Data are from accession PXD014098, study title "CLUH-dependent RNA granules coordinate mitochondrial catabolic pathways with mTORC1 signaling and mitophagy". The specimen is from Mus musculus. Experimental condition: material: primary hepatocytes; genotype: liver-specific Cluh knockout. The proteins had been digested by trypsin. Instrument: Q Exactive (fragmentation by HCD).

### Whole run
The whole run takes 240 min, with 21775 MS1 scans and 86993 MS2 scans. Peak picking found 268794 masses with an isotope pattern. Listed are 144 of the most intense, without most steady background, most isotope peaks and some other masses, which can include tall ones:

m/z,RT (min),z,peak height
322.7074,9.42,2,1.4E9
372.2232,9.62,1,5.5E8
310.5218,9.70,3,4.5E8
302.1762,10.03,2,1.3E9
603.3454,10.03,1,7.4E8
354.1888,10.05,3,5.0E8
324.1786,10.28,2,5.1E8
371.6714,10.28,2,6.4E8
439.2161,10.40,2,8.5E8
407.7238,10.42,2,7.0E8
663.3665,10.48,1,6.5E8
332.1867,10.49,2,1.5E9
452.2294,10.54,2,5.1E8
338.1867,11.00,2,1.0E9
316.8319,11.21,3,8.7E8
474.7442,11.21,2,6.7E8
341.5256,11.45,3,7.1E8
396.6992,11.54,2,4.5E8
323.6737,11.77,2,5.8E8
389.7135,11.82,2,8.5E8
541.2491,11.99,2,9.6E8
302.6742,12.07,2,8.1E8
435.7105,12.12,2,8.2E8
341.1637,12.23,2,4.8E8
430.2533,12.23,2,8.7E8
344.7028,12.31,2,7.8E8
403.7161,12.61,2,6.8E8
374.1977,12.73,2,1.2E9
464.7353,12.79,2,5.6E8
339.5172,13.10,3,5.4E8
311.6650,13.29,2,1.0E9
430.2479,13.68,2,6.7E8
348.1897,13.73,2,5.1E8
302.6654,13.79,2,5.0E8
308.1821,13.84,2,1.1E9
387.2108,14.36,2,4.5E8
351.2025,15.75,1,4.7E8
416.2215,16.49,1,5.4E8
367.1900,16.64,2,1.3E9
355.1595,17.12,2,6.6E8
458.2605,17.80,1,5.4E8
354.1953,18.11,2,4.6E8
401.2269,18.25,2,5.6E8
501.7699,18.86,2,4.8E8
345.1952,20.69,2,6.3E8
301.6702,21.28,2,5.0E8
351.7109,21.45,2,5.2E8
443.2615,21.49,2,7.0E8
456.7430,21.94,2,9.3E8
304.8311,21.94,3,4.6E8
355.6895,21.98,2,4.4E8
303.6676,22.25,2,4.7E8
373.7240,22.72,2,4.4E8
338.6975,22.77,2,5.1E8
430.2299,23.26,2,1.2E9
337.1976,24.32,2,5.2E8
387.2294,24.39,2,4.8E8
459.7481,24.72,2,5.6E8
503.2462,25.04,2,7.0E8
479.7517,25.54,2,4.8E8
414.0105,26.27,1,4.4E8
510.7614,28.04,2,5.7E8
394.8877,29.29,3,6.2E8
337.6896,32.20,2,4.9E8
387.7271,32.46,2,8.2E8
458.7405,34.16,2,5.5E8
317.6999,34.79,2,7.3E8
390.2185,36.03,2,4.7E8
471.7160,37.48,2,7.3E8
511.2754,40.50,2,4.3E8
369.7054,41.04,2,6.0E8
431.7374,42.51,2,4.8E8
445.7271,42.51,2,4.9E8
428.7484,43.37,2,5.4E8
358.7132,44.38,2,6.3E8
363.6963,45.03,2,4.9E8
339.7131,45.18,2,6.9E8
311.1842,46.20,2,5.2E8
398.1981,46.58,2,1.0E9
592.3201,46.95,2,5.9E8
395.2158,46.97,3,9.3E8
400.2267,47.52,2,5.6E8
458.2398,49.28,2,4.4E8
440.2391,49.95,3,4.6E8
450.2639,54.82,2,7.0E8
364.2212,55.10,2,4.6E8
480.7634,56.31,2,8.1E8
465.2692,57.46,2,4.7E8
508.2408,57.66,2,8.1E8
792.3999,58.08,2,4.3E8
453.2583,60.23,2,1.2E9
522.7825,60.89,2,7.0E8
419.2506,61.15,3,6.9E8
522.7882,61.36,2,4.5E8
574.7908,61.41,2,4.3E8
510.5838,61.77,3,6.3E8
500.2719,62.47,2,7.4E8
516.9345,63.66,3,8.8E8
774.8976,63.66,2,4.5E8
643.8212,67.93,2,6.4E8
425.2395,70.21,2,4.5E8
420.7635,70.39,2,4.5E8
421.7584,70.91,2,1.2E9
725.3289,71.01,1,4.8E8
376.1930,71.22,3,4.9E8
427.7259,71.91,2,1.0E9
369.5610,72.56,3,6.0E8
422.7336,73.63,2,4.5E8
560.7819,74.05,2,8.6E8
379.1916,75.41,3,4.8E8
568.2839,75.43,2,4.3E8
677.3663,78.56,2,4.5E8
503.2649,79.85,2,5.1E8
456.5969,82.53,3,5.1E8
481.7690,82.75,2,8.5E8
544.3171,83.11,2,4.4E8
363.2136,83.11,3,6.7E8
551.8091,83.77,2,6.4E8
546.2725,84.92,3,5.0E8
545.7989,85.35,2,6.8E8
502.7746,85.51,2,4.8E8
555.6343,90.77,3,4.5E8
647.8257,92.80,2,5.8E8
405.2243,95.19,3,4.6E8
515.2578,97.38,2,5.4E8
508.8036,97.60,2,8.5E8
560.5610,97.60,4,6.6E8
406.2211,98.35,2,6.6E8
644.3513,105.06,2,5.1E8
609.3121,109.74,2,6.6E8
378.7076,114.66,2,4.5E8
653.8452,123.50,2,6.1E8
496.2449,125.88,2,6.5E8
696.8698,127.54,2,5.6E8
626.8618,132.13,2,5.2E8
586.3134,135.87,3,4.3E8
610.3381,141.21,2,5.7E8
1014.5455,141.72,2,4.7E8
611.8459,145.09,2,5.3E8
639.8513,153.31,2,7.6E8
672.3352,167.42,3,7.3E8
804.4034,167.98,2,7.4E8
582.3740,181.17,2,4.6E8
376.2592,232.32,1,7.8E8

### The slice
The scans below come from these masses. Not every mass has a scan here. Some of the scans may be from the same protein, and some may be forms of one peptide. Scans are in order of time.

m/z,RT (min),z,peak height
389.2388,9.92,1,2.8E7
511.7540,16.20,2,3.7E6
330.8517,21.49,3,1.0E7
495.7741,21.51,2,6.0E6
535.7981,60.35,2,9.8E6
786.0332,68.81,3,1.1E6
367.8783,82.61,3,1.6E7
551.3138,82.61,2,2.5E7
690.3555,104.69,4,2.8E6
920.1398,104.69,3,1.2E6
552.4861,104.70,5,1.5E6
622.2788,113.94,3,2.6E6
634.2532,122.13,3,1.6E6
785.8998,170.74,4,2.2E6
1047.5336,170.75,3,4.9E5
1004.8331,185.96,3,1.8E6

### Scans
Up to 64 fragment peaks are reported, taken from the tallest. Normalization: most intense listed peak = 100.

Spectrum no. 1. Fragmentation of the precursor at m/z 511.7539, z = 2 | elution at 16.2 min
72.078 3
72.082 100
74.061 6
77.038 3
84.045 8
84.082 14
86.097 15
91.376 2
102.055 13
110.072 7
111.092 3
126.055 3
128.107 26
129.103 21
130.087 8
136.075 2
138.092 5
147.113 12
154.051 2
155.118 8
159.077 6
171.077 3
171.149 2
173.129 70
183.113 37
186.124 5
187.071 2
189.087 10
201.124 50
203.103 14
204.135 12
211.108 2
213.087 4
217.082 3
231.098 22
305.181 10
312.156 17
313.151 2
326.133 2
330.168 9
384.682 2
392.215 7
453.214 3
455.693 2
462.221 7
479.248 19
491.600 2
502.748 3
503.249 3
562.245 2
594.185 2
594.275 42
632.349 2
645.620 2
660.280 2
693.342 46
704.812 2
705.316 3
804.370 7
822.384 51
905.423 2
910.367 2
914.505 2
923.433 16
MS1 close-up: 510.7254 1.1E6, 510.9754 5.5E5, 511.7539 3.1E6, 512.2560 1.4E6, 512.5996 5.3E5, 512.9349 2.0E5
Call: VTEVDSSTGK
Posterior probability: 0.99
Protein: Nuclear transcription factor, X-box binding-like 1 (Nfxl1, E9Q8I7)
Labelled peaks:
Imm-V: 72.08
Imm-T: 74.06
Imm-E-H2O: 84.05
Imm-K-NH3: 84.08
Imm-E: 102.06
y1-H2O+: 129.10
y1-NH3+: 130.09
y1+: 147.11
internal-TG: 159.08
internal-ST-H2O: 171.08
a2+: 173.13
b2-H2O+: 183.11
y2-H2O+: 186.12
internal-ST: 189.09
b2+: 201.12
internal-TE-CO: 203.10
y2+: 204.14
internal-TE-H2O: 213.09
internal-TE: 231.10
y3+: 305.18
b3-H2O+: 312.16
b3+: 330.17
y4+: 392.22
y9-H2O++: 453.21
y9++: 462.22
y5+: 479.25
parent-H2O++: 502.75
parent-H2O++ M+1: 503.25
y6+: 594.28
y7+: 693.34
y8-H2O+: 804.37
y8+: 822.38
y9-H2O+: 905.42
y9+: 923.43

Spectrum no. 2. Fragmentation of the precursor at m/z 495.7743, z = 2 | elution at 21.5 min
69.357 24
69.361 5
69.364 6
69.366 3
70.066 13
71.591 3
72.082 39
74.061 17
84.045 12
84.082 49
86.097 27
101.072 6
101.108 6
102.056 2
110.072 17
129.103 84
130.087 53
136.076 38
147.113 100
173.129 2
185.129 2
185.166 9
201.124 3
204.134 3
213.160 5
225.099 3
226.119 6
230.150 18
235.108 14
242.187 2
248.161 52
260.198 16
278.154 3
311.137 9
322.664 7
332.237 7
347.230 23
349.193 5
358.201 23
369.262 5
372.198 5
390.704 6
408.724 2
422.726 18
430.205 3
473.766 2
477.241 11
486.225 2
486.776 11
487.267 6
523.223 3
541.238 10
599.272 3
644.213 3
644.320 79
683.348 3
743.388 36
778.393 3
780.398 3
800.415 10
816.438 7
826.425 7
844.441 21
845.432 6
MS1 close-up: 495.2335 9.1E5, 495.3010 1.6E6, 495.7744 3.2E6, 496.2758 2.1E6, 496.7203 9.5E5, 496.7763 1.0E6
Call: VLRC[+57.0215]DVTK
Posterior probability: 0.98
Protein: Indolethylamine N-methyltransferase (Inmt, P40936)
Labelled peaks:
Imm-V: 72.08
Imm-T: 74.06
Imm-K-NH3: 84.08
Imm-L/I: 86.10
Imm-K: 101.11
y1-H2O+: 129.10
y1-NH3+: 130.09
y1+: 147.11
internal-VT-CO: 173.13
a2+: 185.17
internal-VT: 201.12
b2+: 213.16
y2-H2O+: 230.15
y2+: 248.16
b5++: 322.66
y3+: 347.23
b3+: 369.26
b6++: 372.20
b7++: 422.73
parent-NH3++: 487.27
b5+: 644.32
b6+: 743.39
y6+: 778.39
a7+: 816.44
b7-H2O+: 826.43
b7+: 844.44

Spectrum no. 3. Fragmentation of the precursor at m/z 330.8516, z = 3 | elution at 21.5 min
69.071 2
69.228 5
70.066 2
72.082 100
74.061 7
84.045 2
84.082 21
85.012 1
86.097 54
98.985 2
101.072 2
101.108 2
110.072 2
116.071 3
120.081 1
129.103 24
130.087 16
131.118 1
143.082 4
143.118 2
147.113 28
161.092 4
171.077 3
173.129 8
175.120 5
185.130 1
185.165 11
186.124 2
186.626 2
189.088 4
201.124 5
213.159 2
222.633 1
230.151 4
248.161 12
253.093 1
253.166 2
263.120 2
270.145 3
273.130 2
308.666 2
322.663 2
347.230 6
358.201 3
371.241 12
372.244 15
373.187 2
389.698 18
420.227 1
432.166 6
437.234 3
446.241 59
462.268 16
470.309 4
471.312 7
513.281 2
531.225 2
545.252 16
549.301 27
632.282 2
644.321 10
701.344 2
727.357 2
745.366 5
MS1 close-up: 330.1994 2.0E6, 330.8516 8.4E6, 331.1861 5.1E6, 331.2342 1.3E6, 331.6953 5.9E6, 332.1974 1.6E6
The same neutral mass as scan 2, in a different charge state and at about the same time. The peaks in common include that scan's b2+, b5+, b5++, y1+, y2+ and y3+.
Call: VLRC[+57.0215]DVTK
Posterior probability: 0.95
Protein: Indolethylamine N-methyltransferase (Inmt, P40936)
Labelled peaks:
Imm-V: 72.08
y1++: 74.06
Imm-K-NH3: 84.08
Imm-L/I: 86.10
Imm-K: 101.11
y2-NH3++: 116.07
y1-H2O+: 129.10
y1-NH3+: 130.09
y1+: 147.11
internal-VT-CO: 173.13
a2+: 185.17
internal-VT: 201.12
b2+: 213.16
y2-H2O+: 230.15
y2+: 248.16
b5++: 322.66
y3+: 347.23
y6++: 389.70
internal-RC[+57.0215]D: 432.17
y7-H2O++: 437.23
y7++: 446.24
internal-LRC[+57.0215]D: 545.25
b5+: 644.32

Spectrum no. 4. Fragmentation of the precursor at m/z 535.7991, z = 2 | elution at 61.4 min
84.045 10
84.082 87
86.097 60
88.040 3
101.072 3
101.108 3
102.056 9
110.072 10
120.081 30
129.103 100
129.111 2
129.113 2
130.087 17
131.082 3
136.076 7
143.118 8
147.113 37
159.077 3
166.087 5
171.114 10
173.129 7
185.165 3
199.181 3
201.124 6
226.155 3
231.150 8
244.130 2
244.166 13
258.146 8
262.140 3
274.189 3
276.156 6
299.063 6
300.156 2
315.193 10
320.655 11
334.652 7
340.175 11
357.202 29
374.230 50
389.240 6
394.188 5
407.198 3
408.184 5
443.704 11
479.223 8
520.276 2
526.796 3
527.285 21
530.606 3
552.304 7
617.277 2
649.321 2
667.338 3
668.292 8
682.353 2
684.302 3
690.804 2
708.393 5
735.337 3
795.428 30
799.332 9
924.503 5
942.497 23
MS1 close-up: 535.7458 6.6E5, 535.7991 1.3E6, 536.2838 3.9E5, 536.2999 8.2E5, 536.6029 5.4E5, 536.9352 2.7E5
Call: KFSGVYLEK
Posterior probability: 0.99
Protein: Indolethylamine N-methyltransferase (Inmt, P40936)
Labelled peaks:
Imm-E-H2O: 84.05
Imm-K-NH3: 84.08
Imm-L/I: 86.10
a1+: 101.11
Imm-E: 102.06
Imm-F: 120.08
y1-H2O+: 129.10
y1-NH3+: 130.09
Imm-Y: 136.08
y1+: 147.11
internal-SGV: 244.13
y2-H2O+: 258.15
y2+: 276.16
y3+: 389.24
parent-H2O++: 526.80
parent-NH3++: 527.29
y4+: 552.30
b6+: 682.35
y6+: 708.39
y8+: 942.50

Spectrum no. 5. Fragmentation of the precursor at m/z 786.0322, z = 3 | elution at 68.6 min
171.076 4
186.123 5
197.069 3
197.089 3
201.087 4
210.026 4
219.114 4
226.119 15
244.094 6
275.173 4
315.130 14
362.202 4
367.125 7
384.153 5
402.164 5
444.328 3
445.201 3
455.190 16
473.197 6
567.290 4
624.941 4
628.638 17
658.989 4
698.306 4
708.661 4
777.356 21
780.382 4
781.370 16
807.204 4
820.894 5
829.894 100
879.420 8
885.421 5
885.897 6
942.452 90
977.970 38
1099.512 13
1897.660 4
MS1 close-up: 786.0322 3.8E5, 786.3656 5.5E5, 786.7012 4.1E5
Call: SAGGEAPQPPGARGEDGSELMSQK
Posterior probability: 0.90
Protein: Nuclear transcription factor, X-box binding-like 1 (Nfxl1, E9Q8I7)
Labelled peaks:
internal-EA: 201.09
internal-PQ: 226.12
internal-GGE: 244.09
y2+: 275.17
internal-AGGE: 315.13
y3+: 362.20
b5-H2O+: 384.15
b5+: 402.16
b6-H2O+: 455.19
b6+: 473.20
b8+: 698.31
b9-H2O+: 777.36
y15++: 781.37
y16-H2O++: 820.89
y16++: 829.89
y8+: 879.42
y17-NH3++: 885.42
y18++: 942.45
y19++: 977.97
y22++: 1099.51

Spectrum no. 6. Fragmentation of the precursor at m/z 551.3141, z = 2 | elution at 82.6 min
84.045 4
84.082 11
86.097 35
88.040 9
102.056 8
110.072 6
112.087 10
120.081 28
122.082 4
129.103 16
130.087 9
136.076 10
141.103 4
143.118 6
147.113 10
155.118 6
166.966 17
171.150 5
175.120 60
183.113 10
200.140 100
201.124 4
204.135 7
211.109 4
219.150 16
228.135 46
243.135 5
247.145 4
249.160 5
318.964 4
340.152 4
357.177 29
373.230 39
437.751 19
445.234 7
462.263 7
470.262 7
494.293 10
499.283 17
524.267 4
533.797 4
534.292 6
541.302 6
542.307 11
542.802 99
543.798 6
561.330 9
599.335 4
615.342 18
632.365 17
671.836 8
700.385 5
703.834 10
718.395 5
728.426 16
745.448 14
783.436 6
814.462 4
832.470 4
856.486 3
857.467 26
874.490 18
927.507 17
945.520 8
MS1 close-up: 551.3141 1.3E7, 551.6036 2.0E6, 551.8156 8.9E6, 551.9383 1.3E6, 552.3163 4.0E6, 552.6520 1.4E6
Call: NIELAVMRR
Posterior probability: 0.99
Protein: Proteasome subunit alpha type-7 (Psma7, Q9Z2U0)
Labelled peaks:
Imm-E-H2O: 84.05
Imm-L/I: 86.10
Imm-E: 102.06
Imm-R-NH3: 112.09
y1+: 175.12
a2+: 200.14
b2-NH3+: 211.11
b2+: 228.14
internal-IE: 243.14
b3-NH3+: 340.15
b3+: 357.18
y6++: 373.23
y7++: 437.75
y3-NH3+: 445.23
y3+: 462.26
b4+: 470.26
y8++: 494.29
b5-NH3+: 524.27
b5+: 541.30
parent-H2O++: 542.31
parent-NH3++: 542.80
y4+: 561.33
y5-NH3+: 615.34
y5+: 632.37
y6-NH3+: 728.43
y6+: 745.45
y7-H2O+: 856.49
y7-NH3+: 857.47
y7+: 874.49
b8+: 927.51

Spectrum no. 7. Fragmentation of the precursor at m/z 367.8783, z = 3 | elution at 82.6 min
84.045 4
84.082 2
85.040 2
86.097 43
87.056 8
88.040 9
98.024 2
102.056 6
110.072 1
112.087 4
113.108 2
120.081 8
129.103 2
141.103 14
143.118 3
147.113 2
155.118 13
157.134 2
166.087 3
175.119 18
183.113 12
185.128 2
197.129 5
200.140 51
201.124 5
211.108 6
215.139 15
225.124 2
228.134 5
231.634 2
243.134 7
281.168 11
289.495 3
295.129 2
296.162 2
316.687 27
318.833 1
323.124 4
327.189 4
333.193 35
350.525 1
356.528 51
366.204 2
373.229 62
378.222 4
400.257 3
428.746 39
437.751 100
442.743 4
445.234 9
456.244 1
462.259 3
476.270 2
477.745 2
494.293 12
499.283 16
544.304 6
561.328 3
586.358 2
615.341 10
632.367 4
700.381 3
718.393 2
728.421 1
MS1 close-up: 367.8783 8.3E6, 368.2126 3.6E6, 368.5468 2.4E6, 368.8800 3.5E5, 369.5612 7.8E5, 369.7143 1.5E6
Same neutral mass as scan 6, in a different charge state and at about the same time. Shared peaks include that scan's b2+, y1+, y3+, y4+, y5+, y6++, y7++ and y8++.
Call: NIELAVMRR
Posterior probability: 0.99
Protein: Proteasome subunit alpha type-7 (Psma7, Q9Z2U0)
Labelled peaks:
Imm-E-H2O: 84.05
Imm-L/I: 86.10
a1+: 87.06
Imm-E: 102.06
Imm-R-NH3: 112.09
internal-LA-CO: 157.13
y1+: 175.12
internal-LA: 185.13
a2+: 200.14
b2-NH3+: 211.11
internal-IE-CO: 215.14
internal-IE-H2O: 225.12
b2+: 228.13
y3++: 231.63
internal-IE: 243.13
y4++: 281.17
y5++: 316.69
y6++: 373.23
y7-H2O++: 428.75
y7++: 437.75
y3-NH3+: 445.23
y3+: 462.26
y8++: 494.29
y4-NH3+: 544.30
y4+: 561.33
y5-NH3+: 615.34
y5+: 632.37
y6-NH3+: 728.42

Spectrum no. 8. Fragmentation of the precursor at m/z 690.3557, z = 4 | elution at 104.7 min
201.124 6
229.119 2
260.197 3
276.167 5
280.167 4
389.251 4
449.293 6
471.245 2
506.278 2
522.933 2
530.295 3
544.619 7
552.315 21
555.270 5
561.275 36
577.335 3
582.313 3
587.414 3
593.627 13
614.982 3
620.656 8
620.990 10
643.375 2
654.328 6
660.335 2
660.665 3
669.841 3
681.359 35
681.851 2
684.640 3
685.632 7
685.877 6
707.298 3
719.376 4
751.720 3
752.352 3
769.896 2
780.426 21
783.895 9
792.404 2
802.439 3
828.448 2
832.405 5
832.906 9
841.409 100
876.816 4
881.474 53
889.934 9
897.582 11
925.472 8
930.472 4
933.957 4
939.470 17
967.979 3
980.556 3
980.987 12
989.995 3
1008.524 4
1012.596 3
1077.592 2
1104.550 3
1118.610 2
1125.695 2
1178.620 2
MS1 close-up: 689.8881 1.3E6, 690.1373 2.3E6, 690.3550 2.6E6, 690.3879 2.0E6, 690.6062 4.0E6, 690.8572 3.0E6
Call: ARVEC[+57.0215]QSHRLTVEDPVTVEYITR
Posterior probability: 0.99
Protein: Proteasome subunit alpha type-7 (Psma7, Q9Z2U0)
Labelled peaks:
internal-TV: 201.12
internal-VE: 229.12
y2+: 276.17
y3+: 389.25
b13+++: 522.93
y9-H2O++: 530.30
y4+: 552.32
b14+++: 561.28
b15+++: 593.63
b17+++: 660.34
b17+++ M+1: 660.67
b11++: 669.84
y5+: 681.36
b12++: 719.38
y6+: 780.43
b13++: 783.90
b14-H2O++: 832.41
b14-H2O++ M+1: 832.91
b14++: 841.41
y7+: 881.47
b15++: 889.93
b16-H2O++: 930.47
b16++: 939.47
b17-H2O++: 980.99
b17++: 990.00
y9+: 1077.59

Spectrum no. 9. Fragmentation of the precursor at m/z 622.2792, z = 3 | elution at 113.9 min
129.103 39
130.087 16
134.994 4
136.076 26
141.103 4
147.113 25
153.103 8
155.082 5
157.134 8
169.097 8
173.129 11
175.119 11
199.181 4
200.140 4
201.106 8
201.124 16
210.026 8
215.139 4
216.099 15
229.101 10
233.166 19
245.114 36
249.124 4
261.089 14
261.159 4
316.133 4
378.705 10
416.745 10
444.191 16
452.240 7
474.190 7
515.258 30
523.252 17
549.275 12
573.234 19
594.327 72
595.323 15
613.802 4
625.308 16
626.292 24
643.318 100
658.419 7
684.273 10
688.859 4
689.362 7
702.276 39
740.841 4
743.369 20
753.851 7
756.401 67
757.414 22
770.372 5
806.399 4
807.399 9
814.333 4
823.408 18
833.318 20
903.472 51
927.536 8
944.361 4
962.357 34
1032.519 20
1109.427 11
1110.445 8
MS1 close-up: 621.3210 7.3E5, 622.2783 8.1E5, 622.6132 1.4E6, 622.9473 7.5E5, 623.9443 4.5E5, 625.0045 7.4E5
Call: PMSQEEMEFIQRGGPE
Posterior probability: 0.99
Protein: Alpha-ketoglutarate dehydrogenase component 4 (Kgd4, Q9CQX8)
Labelled peaks:
internal-GP: 155.08
a2+: 201.11
internal-SQ: 216.10
b2+: 229.10
internal-FI-CO: 233.17
y2+: 245.11
y5-H2O++: 249.12
internal-EM: 261.09
internal-FI: 261.16
b3+: 316.13
y7++: 378.71
b4+: 444.19
y8++: 452.24
y5+: 515.26
b5+: 573.23
y6-H2O+: 625.31
y6-NH3+: 626.29
y6+: 643.32
b6-H2O+: 684.27
b6+: 702.28
y7+: 756.40
b7+: 833.32
y8+: 903.47
b8+: 962.36
y9+: 1032.52
b9+: 1109.43

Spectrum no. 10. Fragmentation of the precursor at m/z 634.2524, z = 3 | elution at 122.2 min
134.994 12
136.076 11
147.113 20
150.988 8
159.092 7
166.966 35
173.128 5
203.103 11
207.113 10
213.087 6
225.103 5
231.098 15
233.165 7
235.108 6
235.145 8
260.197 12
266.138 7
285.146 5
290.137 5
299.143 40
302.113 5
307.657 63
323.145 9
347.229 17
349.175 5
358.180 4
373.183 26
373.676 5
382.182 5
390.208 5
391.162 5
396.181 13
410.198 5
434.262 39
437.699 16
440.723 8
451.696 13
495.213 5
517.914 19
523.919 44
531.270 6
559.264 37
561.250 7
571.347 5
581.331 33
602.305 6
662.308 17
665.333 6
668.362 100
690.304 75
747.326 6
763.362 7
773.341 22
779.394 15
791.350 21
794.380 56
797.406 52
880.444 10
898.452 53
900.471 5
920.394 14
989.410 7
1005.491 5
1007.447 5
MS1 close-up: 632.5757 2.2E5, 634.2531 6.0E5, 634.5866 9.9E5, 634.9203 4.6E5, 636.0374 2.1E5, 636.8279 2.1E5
Call: not identified

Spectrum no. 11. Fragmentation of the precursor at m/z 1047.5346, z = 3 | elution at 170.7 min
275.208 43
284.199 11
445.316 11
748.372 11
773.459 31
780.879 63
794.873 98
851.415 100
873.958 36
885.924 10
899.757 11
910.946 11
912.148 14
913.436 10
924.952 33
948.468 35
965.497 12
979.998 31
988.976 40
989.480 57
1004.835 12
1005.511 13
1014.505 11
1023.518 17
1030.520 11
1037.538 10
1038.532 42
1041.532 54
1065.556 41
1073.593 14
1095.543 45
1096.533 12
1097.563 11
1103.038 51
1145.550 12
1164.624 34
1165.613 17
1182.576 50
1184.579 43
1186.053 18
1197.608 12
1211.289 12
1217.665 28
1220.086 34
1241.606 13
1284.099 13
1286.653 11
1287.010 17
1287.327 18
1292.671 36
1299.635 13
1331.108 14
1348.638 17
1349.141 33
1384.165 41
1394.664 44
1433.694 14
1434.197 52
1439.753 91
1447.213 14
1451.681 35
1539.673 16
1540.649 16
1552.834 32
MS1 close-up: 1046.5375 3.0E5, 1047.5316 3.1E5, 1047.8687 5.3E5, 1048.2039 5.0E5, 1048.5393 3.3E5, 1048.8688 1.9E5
Call: [+42.0106]-SYDRAITVFSPDGHLFQVEYAQEAVKK
Posterior probability: 0.90
Protein: Proteasome subunit alpha type-7 (Psma7, Q9Z2U0)
Labelled peaks:
y2+: 275.21
y4+: 445.32
b6+: 748.37
y7+: 773.46
b14++: 794.87
b15++: 851.42
y15++: 873.96
b16++: 924.95
b8+: 948.47
y17++: 980.00
b17++: 988.98
b17++ M+1: 989.48
y18-H2O++: 1014.51
y18++: 1023.52
b18++: 1038.53
parent-H2O+++: 1041.53
y9+: 1065.56
b9+: 1095.54
b19++: 1103.04
y10+: 1164.62
b10+: 1182.58
b20++: 1184.58
b21++: 1220.09
b22++: 1284.10
y11+: 1292.67
b23++: 1348.64
b23++ M+1: 1349.14
b24++: 1384.17
b12+: 1394.66
b25++: 1433.69
y12+: 1439.75
b13+: 1451.68
y13+: 1552.83

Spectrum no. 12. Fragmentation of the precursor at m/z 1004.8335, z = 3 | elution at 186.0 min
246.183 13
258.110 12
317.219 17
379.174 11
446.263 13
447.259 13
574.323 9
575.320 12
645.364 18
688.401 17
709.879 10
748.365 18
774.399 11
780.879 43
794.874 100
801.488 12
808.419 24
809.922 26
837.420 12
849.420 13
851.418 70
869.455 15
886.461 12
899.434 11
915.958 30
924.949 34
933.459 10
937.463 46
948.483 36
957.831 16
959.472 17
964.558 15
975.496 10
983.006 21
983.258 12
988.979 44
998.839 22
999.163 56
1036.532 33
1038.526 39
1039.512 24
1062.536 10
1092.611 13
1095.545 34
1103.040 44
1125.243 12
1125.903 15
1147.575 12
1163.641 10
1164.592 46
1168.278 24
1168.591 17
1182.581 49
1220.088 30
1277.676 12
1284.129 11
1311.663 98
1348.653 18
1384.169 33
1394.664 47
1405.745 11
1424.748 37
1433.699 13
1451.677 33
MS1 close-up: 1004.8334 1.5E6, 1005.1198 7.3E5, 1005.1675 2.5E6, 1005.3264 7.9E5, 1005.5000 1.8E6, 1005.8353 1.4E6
Compared with scan 11, this peptide measures about 128.10 Da lighter. Recurring here: scan 11's b16++, b17++, b18++, b19++, b21++, b23++, b24++ and b25++. Shifted by that mass: scan 11's y4+ to 317.22 (y3+ here), y7+ to 645.36 (y6+ here), y9+ to 937.46 (y8+ here), y10+ to 1036.53 (y9+ here), y11+ to 1164.59 (y10+ here).
Call: [+42.0106]-SYDRAITVFSPDGHLFQVEYAQEAVK
Posterior probability: 0.99
Protein: Proteasome subunit alpha type-7 (Psma7, Q9Z2U0)
Labelled peaks:
y2+: 246.18
internal-QE: 258.11
y3+: 317.22
y4+: 446.26
y5+: 574.32
y6+: 645.36
b6+: 748.37
b14++: 794.87
y7+: 808.42
y14++: 809.92
b7+: 849.42
b15++: 851.42
y16++: 915.96
b16++: 924.95
y8+: 937.46
b8+: 948.48
y17++: 959.47
b17++: 988.98
parent-H2O+++: 998.84
parent-NH3+++: 999.16
y9+: 1036.53
b18++: 1038.53
b9+: 1095.55
b19++: 1103.04
y10-NH3+: 1147.58
y10+: 1164.59
b10+: 1182.58
b21++: 1220.09
b22++: 1284.13
y11+: 1311.66
b23++: 1348.65
b24++: 1384.17
b12+: 1394.66
y12+: 1424.75
b25++: 1433.70
b13+: 1451.68

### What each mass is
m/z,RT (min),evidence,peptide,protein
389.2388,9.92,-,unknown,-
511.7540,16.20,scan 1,VTEVDSSTGK,Nfxl1
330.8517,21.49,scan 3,VLRC[+57.0215]DVTK,Inmt
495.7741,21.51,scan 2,VLRC[+57.0215]DVTK,Inmt
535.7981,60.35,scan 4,KFSGVYLEK,Inmt
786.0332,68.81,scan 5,SAGGEAPQPPGARGEDGSELMSQK,Nfxl1
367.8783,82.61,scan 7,NIELAVMRR,Psma7
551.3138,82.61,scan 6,NIELAVMRR,Psma7
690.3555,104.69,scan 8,ARVEC[+57.0215]QSHRLTVEDPVTVEYITR,Psma7
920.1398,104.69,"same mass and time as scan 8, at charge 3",ARVEC[+57.0215]QSHRLTVEDPVTVEYITR,Psma7
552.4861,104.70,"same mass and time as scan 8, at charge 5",ARVEC[+57.0215]QSHRLTVEDPVTVEYITR,Psma7
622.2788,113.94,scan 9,PMSQEEMEFIQRGGPE,Kgd4
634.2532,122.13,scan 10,unknown,-
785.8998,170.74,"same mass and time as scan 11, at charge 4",[+42.0106]-SYDRAITVFSPDGHLFQVEYAQEAVKK,Psma7
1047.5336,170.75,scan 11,[+42.0106]-SYDRAITVFSPDGHLFQVEYAQEAVKK,Psma7
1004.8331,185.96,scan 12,[+42.0106]-SYDRAITVFSPDGHLFQVEYAQEAVK,Psma7

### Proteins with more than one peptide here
- Scans 1 and 5: 2 peptides of Nuclear transcription factor, X-box binding-like 1 (Nfxl1, E9Q8I7). These scans cover residues 67-90 and 689-698 of its 918 residues.
- Scans 2, 3 and 4: 2 peptides of Indolethylamine N-methyltransferase (Inmt, P40936). These scans cover residues 139-146 and 211-219 of its 264 residues.
- Scans 6, 7, 8, 11 and 12: 4 peptides of Proteasome subunit alpha type-7 (Psma7, Q9Z2U0). These scans cover residues 2-28, 87-109 and 205-213 of its 248 residues.